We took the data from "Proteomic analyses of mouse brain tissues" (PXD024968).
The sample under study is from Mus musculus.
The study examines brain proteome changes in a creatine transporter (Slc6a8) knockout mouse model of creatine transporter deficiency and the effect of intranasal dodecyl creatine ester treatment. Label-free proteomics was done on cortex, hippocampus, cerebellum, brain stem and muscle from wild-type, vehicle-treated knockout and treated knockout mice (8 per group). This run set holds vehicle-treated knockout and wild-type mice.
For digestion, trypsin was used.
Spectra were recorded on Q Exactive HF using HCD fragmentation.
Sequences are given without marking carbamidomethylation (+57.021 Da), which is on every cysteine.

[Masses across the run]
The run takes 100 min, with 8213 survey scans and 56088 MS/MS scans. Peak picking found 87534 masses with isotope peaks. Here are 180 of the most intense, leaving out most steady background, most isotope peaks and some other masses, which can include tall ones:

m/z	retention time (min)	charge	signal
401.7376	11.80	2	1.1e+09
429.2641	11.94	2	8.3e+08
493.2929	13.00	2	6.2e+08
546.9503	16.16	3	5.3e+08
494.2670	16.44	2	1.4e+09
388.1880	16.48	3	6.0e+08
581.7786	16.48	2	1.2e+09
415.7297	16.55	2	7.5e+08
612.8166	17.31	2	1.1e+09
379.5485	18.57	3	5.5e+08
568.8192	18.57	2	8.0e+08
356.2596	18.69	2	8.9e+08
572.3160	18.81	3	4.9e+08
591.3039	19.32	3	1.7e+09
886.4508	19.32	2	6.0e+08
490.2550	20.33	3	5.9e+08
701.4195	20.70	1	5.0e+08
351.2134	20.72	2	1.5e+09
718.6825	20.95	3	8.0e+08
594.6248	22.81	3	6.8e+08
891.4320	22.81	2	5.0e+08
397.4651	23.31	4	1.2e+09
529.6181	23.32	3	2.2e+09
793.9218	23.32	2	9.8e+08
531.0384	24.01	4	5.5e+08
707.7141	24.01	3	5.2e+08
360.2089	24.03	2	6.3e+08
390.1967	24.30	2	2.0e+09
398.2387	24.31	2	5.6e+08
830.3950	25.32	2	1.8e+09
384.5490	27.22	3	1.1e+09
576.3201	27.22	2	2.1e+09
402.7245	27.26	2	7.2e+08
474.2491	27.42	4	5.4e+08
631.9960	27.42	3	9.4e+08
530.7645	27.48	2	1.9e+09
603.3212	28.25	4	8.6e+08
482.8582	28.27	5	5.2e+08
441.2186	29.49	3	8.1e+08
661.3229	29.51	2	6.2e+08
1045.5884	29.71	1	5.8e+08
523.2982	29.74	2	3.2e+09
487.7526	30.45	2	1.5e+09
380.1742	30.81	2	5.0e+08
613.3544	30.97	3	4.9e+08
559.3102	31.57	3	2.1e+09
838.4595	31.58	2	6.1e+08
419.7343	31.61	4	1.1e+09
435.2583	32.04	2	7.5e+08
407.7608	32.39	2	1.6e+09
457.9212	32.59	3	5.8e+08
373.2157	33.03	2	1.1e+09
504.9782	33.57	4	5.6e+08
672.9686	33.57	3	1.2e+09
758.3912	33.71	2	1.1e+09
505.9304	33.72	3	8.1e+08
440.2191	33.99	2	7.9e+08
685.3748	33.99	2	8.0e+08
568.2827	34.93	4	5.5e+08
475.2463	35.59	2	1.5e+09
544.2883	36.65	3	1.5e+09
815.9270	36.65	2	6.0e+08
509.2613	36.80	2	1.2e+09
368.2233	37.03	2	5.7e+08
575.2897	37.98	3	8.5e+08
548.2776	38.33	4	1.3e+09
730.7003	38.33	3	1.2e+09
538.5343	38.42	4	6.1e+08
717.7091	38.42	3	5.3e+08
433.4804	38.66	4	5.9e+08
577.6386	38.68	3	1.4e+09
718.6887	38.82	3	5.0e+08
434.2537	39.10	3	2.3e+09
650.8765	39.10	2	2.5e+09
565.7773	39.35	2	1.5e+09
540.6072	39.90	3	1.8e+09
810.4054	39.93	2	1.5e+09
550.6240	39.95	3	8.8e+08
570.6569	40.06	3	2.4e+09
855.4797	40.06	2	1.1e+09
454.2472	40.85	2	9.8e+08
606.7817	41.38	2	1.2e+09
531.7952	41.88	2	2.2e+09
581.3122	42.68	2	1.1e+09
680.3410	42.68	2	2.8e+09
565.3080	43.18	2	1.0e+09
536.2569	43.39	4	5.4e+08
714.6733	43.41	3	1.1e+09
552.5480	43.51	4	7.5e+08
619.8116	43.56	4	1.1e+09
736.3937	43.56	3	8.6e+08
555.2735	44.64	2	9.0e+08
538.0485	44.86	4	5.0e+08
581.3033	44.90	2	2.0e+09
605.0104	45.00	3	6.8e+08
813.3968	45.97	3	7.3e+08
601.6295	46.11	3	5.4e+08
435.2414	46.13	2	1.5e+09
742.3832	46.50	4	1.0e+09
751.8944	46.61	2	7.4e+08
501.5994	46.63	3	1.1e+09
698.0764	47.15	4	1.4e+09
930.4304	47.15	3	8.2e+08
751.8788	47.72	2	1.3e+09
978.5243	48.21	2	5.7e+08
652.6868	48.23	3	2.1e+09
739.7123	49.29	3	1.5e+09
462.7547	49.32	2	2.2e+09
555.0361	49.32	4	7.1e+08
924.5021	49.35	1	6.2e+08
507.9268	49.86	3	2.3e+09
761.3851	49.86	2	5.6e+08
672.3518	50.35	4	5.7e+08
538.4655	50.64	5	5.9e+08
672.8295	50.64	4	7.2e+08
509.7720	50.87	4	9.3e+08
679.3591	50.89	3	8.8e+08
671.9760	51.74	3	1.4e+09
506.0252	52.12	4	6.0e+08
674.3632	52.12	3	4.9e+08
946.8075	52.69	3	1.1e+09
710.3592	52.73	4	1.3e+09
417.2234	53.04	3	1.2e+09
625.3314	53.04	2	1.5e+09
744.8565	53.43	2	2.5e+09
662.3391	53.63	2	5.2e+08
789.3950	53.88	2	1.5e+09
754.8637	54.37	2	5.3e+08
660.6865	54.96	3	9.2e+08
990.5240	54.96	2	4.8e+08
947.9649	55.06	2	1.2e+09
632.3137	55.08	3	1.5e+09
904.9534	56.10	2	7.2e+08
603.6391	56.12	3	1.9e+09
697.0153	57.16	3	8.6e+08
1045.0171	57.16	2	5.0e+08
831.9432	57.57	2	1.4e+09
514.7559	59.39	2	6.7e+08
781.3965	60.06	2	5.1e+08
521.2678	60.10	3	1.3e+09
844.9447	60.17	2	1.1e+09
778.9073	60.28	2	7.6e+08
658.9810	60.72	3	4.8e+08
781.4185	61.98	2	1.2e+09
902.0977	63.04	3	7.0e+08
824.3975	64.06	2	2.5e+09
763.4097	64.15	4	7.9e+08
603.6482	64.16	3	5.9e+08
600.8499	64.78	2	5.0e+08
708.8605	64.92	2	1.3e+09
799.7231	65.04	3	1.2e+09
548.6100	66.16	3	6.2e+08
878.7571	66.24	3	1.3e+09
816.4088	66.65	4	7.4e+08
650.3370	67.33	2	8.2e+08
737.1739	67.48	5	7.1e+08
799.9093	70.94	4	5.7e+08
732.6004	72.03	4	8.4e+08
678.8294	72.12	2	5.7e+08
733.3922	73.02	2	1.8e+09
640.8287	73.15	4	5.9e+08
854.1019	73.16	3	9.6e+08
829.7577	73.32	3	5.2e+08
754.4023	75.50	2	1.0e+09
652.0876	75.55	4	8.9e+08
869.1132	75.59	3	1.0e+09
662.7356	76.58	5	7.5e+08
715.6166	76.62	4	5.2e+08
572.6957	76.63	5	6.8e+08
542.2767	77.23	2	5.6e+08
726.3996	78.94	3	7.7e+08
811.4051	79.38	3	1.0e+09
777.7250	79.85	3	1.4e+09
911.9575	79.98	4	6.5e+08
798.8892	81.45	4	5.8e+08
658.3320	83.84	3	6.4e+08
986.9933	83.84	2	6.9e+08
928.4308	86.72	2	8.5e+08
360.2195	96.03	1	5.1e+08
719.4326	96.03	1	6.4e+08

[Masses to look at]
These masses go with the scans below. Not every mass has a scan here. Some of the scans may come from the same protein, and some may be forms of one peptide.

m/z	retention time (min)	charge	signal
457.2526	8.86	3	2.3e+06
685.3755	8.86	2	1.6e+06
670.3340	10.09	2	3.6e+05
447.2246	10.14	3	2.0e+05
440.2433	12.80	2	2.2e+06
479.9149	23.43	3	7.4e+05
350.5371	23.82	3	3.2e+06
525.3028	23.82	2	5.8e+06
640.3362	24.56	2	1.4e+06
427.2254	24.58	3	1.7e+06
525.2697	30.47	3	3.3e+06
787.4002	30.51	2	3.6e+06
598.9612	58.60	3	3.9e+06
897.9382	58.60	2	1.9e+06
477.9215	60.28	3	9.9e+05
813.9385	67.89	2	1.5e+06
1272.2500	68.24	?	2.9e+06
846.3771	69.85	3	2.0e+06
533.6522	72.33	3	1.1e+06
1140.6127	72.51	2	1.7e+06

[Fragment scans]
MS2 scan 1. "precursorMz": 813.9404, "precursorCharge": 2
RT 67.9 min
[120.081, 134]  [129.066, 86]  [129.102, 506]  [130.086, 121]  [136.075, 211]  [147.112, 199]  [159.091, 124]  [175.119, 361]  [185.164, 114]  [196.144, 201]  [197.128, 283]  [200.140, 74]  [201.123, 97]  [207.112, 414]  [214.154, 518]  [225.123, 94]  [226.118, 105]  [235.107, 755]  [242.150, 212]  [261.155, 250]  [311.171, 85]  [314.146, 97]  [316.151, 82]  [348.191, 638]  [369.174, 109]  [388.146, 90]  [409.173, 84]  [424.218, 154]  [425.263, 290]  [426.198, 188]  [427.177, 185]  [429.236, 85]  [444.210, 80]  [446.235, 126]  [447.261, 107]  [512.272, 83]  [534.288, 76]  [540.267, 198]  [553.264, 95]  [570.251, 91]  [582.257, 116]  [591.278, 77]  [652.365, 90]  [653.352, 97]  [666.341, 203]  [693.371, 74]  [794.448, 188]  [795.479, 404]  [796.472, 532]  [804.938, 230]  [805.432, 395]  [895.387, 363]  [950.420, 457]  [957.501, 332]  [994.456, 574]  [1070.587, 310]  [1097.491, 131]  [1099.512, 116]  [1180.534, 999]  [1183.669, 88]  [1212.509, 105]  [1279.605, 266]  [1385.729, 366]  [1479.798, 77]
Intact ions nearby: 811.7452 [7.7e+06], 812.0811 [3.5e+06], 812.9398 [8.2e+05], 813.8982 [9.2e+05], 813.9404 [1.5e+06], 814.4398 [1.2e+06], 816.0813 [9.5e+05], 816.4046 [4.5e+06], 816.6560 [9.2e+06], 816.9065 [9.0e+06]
What it could be:
  QISDILYKLEYNK, probability 99%
Source protein: Nebulin (Neb, A0A571BF58)
Peaks accounted for:
147.112 → y1
261.155 → y2
424.218 → y3
553.264 → y4
666.341 → y5
794.448 → y6
957.501 → y7
1070.587 → y8
1183.669 → y9
1385.729 → y11
693.371 → y11++
242.150 → b2
444.210 → b4
129.102 → y1-H2O
130.086 → y1-NH3
225.123 → b2-NH3
311.171 → b3-H2O
426.198 → b4-H2O
427.177 → b4-NH3
540.267 → b5-NH3
652.365 → b6-H2O
653.352 → b6-NH3
214.154 → a2
804.938 → prec-H2O++
805.432 → prec-NH3++
316.151 → int(ISD)
429.236 → int(ISDI)
534.288 → int(YKLE)
136.075 → imm Y

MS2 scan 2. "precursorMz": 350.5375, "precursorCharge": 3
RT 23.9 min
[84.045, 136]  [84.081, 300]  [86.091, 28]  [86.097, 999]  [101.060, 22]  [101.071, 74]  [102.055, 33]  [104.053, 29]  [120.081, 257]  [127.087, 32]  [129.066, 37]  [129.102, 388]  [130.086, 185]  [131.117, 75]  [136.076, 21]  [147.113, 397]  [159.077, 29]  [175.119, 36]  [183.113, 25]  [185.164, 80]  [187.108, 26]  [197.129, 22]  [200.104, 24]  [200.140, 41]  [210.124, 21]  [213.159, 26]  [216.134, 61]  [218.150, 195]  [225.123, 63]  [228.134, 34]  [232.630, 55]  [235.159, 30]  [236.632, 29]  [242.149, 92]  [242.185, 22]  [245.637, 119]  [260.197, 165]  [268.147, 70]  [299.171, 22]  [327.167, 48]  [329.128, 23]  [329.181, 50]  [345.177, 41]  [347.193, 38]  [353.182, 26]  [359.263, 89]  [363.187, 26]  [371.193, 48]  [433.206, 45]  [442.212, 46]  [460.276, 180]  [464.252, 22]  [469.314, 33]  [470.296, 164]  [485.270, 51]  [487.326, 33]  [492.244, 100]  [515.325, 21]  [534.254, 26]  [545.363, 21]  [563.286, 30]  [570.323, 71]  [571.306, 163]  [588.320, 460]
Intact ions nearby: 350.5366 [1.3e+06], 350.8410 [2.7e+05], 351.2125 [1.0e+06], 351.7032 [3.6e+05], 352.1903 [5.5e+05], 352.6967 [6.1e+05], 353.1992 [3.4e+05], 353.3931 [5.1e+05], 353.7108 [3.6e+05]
What it could be:
  SKEFAQVIK, probability 99%
Source protein: Fumarate hydratase, mitochondrial (Fh, P97807)
Peaks accounted for:
147.113 → y1
260.197 → y2
359.263 → y3
487.326 → y4
216.134 → b2
345.177 → b3
492.244 → b4
563.286 → b5
129.102 → y1-H2O
130.086 → y1-NH3
242.185 → y2-H2O
469.314 → y4-H2O
470.296 → y4-NH3
327.167 → b3-H2O
464.252 → a4
185.164 → int(VI-CO)
200.104 → int(AQ)
200.140 → int(QV-CO)
213.159 → int(VI)
228.134 → int(QV)
299.171 → int(AQV)
84.045 → imm E-H2O
84.081 → imm K-NH3
86.097 → imm L/I
101.071 → imm Q
102.055 → imm E
120.081 → imm F

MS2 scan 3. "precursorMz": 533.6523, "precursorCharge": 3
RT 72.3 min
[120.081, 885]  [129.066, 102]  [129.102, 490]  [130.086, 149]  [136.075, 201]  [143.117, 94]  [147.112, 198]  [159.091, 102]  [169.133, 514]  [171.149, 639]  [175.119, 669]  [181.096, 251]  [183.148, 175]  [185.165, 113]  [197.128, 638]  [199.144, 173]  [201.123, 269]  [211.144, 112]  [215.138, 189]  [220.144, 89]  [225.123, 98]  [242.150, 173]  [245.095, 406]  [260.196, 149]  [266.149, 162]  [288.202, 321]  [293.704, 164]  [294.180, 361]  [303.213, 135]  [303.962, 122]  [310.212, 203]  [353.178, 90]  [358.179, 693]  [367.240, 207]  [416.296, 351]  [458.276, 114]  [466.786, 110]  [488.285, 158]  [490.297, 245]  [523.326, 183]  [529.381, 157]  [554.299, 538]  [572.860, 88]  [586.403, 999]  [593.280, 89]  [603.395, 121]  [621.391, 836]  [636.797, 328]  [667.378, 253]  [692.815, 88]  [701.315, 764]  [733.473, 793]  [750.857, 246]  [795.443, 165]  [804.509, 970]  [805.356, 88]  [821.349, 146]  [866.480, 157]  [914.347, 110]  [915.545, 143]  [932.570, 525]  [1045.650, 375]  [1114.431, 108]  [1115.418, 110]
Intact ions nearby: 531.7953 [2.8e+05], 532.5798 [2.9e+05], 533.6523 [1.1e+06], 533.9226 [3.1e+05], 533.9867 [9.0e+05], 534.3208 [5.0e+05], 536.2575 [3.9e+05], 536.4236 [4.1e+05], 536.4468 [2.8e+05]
What it could be:
  M[+15.9949]PIPVIQAFGILKR, probability 98%
Source protein: Fumarate hydratase, mitochondrial (Fh, P97807)
Peaks accounted for:
175.119 → y1
303.213 → y2
416.296 → y3
529.381 → y4
586.403 → y5
293.704 → y5++
733.473 → y6
367.240 → y6++
804.509 → y7
932.570 → y8
466.786 → y8++
1045.650 → y9
523.326 → y9++
572.860 → y10++
621.391 → y11++
245.095 → b2
358.179 → b3
554.299 → b5
667.378 → b6
795.443 → b7
866.480 → b8
915.545 → y8-NH3
458.276 → y8-NH3++
181.096 → b2-CH4SO
294.180 → b3-CH4SO
169.133 → int(PV-CO)
183.148 → int(PI-CO)
197.128 → int(PV)
211.144 → int(PI)
242.150 → int(IQ)
310.212 → int(IPV)
120.081 → imm F

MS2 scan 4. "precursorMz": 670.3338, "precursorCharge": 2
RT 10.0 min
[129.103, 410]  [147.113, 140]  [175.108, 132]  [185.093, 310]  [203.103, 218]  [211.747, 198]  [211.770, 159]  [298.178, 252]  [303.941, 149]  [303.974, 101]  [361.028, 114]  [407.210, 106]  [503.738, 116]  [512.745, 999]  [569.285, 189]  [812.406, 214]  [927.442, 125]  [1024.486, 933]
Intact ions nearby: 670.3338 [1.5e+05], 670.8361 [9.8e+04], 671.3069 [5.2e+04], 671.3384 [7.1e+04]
What it could be:
  TTLPDGHREEGK, probability 90%
Source protein: Junctophilin-2 (Jph2, Q9ET78)
Peaks accounted for:
147.113 → y1
812.406 → y7
927.442 → y8
1024.486 → y9
512.745 → y9++
569.285 → y10++
203.103 → b2
129.103 → y1-H2O
503.738 → y9-H2O++
185.093 → b2-H2O
298.178 → b3-H2O
175.108 → a2

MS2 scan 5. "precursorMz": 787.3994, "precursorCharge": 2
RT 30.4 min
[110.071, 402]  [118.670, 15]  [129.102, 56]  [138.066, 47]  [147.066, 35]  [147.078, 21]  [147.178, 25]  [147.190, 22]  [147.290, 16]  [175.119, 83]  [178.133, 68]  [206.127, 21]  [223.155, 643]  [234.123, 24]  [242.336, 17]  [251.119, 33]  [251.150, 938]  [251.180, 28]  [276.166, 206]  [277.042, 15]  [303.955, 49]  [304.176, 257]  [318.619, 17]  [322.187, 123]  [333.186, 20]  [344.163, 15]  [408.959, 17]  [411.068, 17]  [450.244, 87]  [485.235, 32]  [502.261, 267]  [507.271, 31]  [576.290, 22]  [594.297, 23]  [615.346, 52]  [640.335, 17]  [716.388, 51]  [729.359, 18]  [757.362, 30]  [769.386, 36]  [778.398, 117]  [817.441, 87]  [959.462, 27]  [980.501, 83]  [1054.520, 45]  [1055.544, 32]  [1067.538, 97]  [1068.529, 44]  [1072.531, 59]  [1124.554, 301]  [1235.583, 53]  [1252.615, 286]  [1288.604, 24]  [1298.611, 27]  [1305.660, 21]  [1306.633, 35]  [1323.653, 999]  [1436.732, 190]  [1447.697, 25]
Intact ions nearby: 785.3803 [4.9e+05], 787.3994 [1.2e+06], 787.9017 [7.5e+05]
What it could be:
  HLAQGSYTTLPETR, probability 99%
Source protein: Nebulin (Neb, A0A571BF58)
Peaks accounted for:
175.119 → y1
276.166 → y2
502.261 → y4
615.346 → y5
716.388 → y6
817.441 → y7
980.501 → y8
1067.538 → y9
1124.554 → y10
1252.615 → y11
1323.653 → y12
1436.732 → y13
251.150 → b2
322.187 → b3
450.244 → b4
507.271 → b5
594.297 → b6
757.362 → b7
959.462 → b9
1072.531 → b10
485.235 → y4-NH3
1235.583 → y11-NH3
1306.633 → y12-NH3
304.176 → b3-H2O
576.290 → b6-H2O
1054.520 → b10-H2O
223.155 → a2
778.398 → prec-H2O++
110.071 → imm H

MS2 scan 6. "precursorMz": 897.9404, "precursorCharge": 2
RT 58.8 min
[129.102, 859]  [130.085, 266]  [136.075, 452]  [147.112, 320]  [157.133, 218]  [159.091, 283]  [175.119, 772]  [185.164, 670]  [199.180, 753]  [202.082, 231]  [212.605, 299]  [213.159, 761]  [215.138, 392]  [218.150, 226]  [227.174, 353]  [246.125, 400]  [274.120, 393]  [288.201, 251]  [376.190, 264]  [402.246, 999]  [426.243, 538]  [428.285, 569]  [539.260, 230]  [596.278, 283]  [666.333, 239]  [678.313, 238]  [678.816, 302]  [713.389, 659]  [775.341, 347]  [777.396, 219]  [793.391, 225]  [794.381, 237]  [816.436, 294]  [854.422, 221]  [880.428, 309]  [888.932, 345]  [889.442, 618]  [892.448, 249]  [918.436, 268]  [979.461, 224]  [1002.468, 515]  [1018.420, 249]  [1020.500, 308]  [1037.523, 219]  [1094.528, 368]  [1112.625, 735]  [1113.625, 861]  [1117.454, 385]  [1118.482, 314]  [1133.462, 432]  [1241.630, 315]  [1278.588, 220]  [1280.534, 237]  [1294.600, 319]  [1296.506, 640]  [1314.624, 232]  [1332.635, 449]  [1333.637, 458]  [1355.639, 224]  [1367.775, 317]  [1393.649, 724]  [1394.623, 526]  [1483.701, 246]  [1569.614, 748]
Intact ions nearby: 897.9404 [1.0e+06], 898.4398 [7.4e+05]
What it could be:
  SSGLRYEGEWLDNLR, probability 99%
Source protein: Junctophilin-2 (Jph2, Q9ET78)
Peaks accounted for:
175.119 → y1
288.201 → y2
402.246 → y3
816.436 → y6
1294.600 → y10
854.422 → y14++
793.391 → b7
979.461 → b9
1278.588 → b11
1393.649 → b12
888.932 → prec-H2O++
889.442 → prec-NH3++
136.075 → imm Y
159.091 → imm W

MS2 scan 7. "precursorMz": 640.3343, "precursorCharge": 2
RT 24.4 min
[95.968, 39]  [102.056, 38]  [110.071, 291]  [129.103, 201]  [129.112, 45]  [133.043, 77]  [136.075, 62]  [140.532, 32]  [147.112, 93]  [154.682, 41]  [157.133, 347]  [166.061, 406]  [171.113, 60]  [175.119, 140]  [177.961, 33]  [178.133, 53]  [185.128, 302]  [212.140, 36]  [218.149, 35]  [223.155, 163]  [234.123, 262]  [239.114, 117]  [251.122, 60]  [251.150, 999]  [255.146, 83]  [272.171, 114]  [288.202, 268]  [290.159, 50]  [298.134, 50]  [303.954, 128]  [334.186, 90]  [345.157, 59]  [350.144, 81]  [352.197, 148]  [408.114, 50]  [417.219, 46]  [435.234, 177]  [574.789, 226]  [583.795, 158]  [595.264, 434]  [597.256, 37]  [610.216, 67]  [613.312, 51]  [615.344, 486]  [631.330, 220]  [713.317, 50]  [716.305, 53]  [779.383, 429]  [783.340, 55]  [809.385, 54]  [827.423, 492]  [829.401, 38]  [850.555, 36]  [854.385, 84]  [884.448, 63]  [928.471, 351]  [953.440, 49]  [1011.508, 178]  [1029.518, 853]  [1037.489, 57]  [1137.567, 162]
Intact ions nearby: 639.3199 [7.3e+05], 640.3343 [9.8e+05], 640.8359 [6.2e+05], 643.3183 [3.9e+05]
What it could be:
  IHTTPDTPEIR, probability 99%
Source protein: Nebulin (Neb, A0A571BF58)
Peaks accounted for:
175.119 → y1
288.202 → y2
615.344 → y5
827.423 → y7
928.471 → y8
1029.518 → y9
583.795 → y10++
251.150 → b2
352.197 → b3
1011.508 → y9-H2O
574.789 → y10-H2O++
334.186 → b3-H2O
435.234 → b4-H2O
223.155 → a2
631.330 → prec-H2O++
239.114 → int(HT)
102.056 → imm E
110.071 → imm H
129.112 → imm R

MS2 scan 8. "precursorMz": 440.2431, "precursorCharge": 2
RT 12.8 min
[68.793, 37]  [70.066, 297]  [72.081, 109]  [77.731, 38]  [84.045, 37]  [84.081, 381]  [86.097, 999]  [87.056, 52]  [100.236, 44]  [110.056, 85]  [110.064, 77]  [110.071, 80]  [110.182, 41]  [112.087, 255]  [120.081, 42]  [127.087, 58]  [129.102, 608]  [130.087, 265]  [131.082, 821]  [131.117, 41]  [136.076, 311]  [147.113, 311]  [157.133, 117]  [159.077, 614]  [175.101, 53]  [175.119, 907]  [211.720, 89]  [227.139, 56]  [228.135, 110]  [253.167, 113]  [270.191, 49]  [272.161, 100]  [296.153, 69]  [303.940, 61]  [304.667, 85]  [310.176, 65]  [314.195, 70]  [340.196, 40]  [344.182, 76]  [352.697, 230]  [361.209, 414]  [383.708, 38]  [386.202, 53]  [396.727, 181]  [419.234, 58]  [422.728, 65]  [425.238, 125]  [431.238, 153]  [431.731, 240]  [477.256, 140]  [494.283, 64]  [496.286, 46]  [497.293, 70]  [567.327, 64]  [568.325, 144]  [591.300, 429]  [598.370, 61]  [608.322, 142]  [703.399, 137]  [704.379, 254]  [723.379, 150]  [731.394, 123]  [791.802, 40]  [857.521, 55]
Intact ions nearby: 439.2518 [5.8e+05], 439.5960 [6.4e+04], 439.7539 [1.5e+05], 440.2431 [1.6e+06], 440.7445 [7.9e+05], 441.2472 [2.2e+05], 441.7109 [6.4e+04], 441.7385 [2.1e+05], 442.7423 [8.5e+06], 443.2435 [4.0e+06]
What it could be:
  SALNYRR, probability 98%
Source protein: Nebulin (Neb, A0A571BF58)
Peaks accounted for:
175.119 → y1
494.283 → y3
608.322 → y4
304.667 → y4++
361.209 → y5++
396.727 → y6++
159.077 → b2
272.161 → b3
386.202 → b4
314.195 → y2-NH3
477.256 → y3-NH3
591.300 → y4-NH3
296.153 → y4-NH3++
704.379 → y5-NH3
352.697 → y5-NH3++
344.182 → b6-H2O++
131.082 → a2
431.238 → prec-H2O++
431.731 → prec-NH3++
228.135 → int(LN)
86.097 → imm L/I
87.056 → imm N
112.087 → imm R-NH3
136.076 → imm Y

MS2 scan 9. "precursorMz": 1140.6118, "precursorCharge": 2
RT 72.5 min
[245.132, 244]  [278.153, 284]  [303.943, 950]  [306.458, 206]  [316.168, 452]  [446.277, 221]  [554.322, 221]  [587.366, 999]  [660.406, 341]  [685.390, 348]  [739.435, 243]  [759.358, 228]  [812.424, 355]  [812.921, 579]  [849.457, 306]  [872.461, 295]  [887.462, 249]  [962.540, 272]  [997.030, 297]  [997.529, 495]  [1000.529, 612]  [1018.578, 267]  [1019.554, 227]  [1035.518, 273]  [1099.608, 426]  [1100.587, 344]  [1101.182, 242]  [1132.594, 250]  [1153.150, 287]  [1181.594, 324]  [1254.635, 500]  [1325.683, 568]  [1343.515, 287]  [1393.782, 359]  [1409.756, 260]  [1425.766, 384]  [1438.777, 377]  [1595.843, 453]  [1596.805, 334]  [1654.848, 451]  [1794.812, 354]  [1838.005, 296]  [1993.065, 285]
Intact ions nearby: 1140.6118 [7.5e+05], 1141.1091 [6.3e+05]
What it could be:
  KVTDQISDIVYKDDLTWLK, probability 90%
Source protein: Nebulin (Neb, A0A571BF58)
Peaks accounted for:
446.277 → y3
660.406 → y5
1018.578 → y8
1393.782 → y11
1595.843 → y13
685.390 → b6
887.462 → b8
1000.529 → b9
1099.608 → b10
872.461 → y7-H2O

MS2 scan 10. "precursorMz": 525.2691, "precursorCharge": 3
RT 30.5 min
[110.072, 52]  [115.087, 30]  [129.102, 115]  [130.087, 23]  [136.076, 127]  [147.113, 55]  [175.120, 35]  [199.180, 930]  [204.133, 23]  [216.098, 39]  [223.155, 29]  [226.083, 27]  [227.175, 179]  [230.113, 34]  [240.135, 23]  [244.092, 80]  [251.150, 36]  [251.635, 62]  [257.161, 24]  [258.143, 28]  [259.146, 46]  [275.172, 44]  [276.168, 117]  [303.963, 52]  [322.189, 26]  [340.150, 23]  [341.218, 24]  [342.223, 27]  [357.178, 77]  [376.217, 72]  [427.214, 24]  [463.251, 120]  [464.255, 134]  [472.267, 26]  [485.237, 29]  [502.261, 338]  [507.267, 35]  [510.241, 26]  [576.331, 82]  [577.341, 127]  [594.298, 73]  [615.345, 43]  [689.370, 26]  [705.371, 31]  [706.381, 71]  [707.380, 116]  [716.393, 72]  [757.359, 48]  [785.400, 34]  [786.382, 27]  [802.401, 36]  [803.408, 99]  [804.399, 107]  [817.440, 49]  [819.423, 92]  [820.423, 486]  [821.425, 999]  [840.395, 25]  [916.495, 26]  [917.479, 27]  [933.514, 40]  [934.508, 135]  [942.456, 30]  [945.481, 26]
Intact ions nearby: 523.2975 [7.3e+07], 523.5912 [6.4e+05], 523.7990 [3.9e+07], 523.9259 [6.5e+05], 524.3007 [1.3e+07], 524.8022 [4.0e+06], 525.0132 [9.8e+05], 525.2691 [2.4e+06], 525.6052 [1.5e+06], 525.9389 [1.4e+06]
The same neutral mass as scan 5, at another charge and at about the same time. The peaks in common include scan 5's b6, b7, y1, y2, y4, y5, y6 and y7.
What it could be:
  HLAQGSYTTLPETR, probability 99%
Source protein: Nebulin (Neb, A0A571BF58)
Peaks accounted for:
175.120 → y1
276.168 → y2
502.261 → y4
251.635 → y4++
615.345 → y5
716.393 → y6
817.440 → y7
251.150 → b2
322.189 → b3
507.267 → b5
594.298 → b6
757.359 → b7
485.237 → y4-NH3
840.395 → b8-H2O
223.155 → a2
110.072 → imm H
136.076 → imm Y

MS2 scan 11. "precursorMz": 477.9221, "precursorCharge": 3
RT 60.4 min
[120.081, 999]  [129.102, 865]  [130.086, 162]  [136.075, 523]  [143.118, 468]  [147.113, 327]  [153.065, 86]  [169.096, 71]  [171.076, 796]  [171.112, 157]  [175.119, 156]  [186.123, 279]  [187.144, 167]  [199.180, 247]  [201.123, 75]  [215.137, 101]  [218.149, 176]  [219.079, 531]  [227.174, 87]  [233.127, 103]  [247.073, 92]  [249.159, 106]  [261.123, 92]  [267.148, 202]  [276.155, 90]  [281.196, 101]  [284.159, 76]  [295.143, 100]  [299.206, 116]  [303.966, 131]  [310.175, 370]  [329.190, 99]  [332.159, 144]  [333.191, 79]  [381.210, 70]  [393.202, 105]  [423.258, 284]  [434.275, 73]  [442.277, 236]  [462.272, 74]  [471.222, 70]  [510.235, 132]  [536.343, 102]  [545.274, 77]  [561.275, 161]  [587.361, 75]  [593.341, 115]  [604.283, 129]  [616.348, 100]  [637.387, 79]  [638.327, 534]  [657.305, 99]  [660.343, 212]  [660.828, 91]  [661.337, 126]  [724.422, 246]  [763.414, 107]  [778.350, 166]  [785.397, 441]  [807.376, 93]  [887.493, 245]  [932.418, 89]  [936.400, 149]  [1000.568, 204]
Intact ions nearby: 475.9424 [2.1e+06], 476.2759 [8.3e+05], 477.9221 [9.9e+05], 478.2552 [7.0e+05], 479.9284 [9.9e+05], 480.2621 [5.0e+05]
What it could be:
  DMGKLYSTILYK, probability 99%
Source protein: Nebulin (Neb, A0A571BF58)
Peaks accounted for:
147.113 → y1
310.175 → y2
423.258 → y3
536.343 → y4
637.387 → y5
724.422 → y6
887.493 → y7
1000.568 → y8
593.341 → y10++
247.073 → b2
545.274 → b5
129.102 → y1-H2O
130.086 → y1-NH3
219.079 → a2
299.206 → int(GKL)
462.272 → int(GKLY)
136.075 → imm Y

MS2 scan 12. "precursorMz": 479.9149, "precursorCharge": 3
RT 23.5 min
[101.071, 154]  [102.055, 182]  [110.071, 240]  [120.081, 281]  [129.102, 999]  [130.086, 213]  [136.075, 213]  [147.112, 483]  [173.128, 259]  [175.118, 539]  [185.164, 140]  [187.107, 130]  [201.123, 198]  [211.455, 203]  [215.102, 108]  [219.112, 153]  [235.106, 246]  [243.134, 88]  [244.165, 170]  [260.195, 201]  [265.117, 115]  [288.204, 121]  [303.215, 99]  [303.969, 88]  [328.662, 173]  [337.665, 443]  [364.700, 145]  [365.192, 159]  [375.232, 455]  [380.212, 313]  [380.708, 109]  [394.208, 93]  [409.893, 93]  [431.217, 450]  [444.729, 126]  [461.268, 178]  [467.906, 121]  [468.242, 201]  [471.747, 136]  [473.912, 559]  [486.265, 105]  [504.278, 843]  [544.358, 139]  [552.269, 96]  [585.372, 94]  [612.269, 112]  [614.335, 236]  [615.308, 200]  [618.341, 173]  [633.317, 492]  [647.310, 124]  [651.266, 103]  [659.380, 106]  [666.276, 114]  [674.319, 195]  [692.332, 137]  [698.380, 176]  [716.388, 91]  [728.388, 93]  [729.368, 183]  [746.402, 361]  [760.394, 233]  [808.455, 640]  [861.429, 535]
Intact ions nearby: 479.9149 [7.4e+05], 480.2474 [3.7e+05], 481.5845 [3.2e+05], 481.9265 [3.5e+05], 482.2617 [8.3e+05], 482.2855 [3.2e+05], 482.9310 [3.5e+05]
What it could be:
  EYRKDLEESIR, probability 99%
Source protein: Nebulin (Neb, A0A571BF58)
Peaks accounted for:
175.118 → y1
288.204 → y2
375.232 → y3
504.278 → y4
633.317 → y5
746.402 → y6
861.429 → y7
431.217 → y7++
692.332 → b5
486.265 → y4-H2O
615.308 → y5-H2O
728.388 → y6-H2O
729.368 → y6-NH3
364.700 → y6-H2O++
365.192 → y6-NH3++
674.319 → b5-H2O
337.665 → b5-H2O++
394.208 → b6-H2O++
102.055 → a1
265.117 → a2
473.912 → prec-H2O+++
173.128 → int(SI-CO)
201.123 → int(SI)
243.134 → int(LE)
136.075 → imm Y

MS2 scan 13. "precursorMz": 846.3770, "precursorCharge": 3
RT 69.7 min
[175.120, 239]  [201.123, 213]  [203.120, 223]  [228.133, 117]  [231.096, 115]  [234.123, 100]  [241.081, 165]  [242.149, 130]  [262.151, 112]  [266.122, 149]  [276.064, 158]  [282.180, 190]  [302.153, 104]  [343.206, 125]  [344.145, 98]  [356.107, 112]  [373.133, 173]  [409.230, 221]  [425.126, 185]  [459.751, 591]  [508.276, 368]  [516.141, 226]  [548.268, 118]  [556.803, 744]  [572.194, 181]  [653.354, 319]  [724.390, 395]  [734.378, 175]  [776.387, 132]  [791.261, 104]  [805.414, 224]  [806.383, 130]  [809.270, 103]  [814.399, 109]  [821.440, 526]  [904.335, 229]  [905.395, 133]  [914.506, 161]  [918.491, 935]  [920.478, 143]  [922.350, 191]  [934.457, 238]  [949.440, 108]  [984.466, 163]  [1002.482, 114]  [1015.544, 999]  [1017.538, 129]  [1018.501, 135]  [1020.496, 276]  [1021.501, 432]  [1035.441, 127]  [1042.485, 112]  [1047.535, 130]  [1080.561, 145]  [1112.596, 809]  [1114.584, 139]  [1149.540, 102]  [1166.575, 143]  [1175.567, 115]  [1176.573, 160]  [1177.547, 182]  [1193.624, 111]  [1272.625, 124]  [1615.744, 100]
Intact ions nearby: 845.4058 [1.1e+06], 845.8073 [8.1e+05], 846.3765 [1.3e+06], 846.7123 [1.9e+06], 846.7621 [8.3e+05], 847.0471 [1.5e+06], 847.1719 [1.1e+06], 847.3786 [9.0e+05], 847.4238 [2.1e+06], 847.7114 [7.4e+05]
What it could be:
  EEDCFQILDDCPPPPAPFPHR, probability 99%
Source protein: Myosin light chain kinase 2, skeletal/cardiac muscle (Mylk2, Q8VCR8)
Peaks accounted for:
175.120 → y1
409.230 → y3
653.354 → y5
724.390 → y6
821.440 → y7
918.491 → y8
459.751 → y8++
1015.544 → y9
508.276 → y9++
1112.596 → y10
556.803 → y10++
1272.625 → y11
1002.482 → y17++
809.270 → b6
922.350 → b7
1035.441 → b8
241.081 → b2-H2O
356.107 → b3-H2O
516.141 → b4-H2O
791.261 → b6-H2O
231.096 → a2
242.149 → int(QI)
276.064 → int(DC)
344.145 → int(LDD)

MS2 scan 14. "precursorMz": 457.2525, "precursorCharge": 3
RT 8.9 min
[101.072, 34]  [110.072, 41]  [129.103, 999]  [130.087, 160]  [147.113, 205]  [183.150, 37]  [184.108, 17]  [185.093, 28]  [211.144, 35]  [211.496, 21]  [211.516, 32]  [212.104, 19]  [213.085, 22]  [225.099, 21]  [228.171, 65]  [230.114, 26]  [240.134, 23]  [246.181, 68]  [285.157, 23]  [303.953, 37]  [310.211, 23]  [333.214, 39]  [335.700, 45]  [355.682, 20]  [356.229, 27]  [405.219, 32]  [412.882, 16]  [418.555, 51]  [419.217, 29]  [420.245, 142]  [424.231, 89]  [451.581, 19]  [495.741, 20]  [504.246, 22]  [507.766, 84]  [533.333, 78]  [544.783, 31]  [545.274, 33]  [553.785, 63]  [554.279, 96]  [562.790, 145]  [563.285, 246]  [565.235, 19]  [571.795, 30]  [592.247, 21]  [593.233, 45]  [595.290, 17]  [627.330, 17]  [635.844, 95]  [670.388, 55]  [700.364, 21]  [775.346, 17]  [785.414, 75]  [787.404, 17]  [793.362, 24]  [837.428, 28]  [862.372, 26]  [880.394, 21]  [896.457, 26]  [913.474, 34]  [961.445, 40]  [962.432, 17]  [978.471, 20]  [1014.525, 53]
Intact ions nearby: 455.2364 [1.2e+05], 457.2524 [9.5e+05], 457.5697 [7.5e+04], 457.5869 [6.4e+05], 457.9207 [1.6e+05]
What it could be:
  VKQTQDHISSVK, probability 99%
Source protein: Nebulin (Neb, A0A571BF58)
Peaks accounted for:
147.113 → y1
246.181 → y2
333.214 → y3
420.245 → y4
533.333 → y5
670.388 → y6
335.700 → y6++
785.414 → y7
913.474 → y8
1014.525 → y9
507.766 → y9++
571.795 → y10++
635.844 → y11++
424.231 → y11+++
228.171 → b2
356.229 → b3
700.364 → b6
837.428 → b7
419.217 → b7++
562.790 → b10++
129.103 → y1-H2O
130.087 → y1-NH3
896.457 → y8-NH3
563.285 → y10-NH3++
627.330 → y11-NH3++
211.144 → b2-NH3
553.785 → b10-H2O++
554.279 → b10-NH3++
451.581 → prec-NH3+++
212.104 → int(QT-H2O)
230.114 → int(QT)
101.072 → imm Q
110.072 → imm H

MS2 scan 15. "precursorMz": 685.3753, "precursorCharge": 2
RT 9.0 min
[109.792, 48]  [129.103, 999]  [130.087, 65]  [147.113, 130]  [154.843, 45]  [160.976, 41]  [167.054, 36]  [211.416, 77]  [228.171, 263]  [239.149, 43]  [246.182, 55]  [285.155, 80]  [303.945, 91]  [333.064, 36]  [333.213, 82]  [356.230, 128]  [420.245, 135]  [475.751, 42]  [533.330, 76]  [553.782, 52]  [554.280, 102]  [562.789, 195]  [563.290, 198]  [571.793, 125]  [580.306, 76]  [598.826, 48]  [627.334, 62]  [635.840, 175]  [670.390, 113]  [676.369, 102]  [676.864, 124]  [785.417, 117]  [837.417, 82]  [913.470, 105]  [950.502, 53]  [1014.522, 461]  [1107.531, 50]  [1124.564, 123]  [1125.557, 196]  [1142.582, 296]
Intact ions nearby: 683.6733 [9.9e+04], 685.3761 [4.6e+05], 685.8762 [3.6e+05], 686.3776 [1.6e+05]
The same neutral mass as scan 14, at another charge and at about the same time. Recurring here: that scan's y4, y5, y6, y7, y8, y9, y10++ and y11++.
What it could be:
  VKQTQDHISSVK, probability 99%
Source protein: Nebulin (Neb, A0A571BF58)
Peaks accounted for:
147.113 → y1
246.182 → y2
333.213 → y3
420.245 → y4
533.330 → y5
670.390 → y6
785.417 → y7
913.470 → y8
1014.522 → y9
1142.582 → y10
571.793 → y10++
635.840 → y11++
228.171 → b2
356.230 → b3
837.417 → b7
950.502 → b8
475.751 → b8++
1124.564 → b10
562.789 → b10++
129.103 → y1-H2O
130.087 → y1-NH3
1125.557 → y10-NH3
627.334 → y11-NH3++
1107.531 → b10-NH3
553.782 → b10-H2O++
554.280 → b10-NH3++
676.369 → prec-H2O++
676.864 → prec-NH3++
563.290 → b10++ isotope

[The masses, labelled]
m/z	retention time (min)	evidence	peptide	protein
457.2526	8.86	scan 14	VKQTQDHISSVK	Neb
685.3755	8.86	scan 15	VKQTQDHISSVK	Neb
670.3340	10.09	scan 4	TTLPDGHREEGK	Jph2
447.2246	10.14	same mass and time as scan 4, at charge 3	TTLPDGHREEGK	Jph2
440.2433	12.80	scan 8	SALNYRR	Neb
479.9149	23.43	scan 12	EYRKDLEESIR	Neb
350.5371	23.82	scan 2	SKEFAQVIK	Fh
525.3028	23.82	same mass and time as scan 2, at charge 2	SKEFAQVIK	Fh
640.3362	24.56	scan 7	IHTTPDTPEIR	Neb
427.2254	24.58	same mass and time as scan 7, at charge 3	IHTTPDTPEIR	Neb
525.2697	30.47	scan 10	HLAQGSYTTLPETR	Neb
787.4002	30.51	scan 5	HLAQGSYTTLPETR	Neb
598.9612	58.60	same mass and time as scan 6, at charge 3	SSGLRYEGEWLDNLR	Jph2
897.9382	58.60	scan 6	SSGLRYEGEWLDNLR	Jph2
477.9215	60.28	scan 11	DMGKLYSTILYK	Neb
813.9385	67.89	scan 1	QISDILYKLEYNK	Neb
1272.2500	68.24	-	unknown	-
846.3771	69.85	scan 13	EEDCFQILDDCPPPPAPFPHR	Mylk2
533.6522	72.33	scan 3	M[+15.9949]PIPVIQAFGILKR	Fh
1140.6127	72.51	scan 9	KVTDQISDIVYKDDLTWLK	Neb

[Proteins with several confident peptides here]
- Scans 1, 5, 7, 8, 9, 10, 11, 12, 14 and 15: 8 peptides of Nebulin (Neb, A0A571BF58). These scans cover residues 5173-5184, 5253-5259, 5558-5576, 5756-5766, 6229-6241, 6418-6431, 6732-6742 and 6932-6943 of its 7523 residues.
- Scans 2 and 3: 2 peptides of Fumarate hydratase, mitochondrial (Fh, P97807). These scans cover residues 85-98 and 219-227 of its 507 residues.
- Scans 4 and 6: 2 peptides of Junctophilin-2 (Jph2, Q9ET78). These scans cover residues 303-317 and 323-334 of its 696 residues.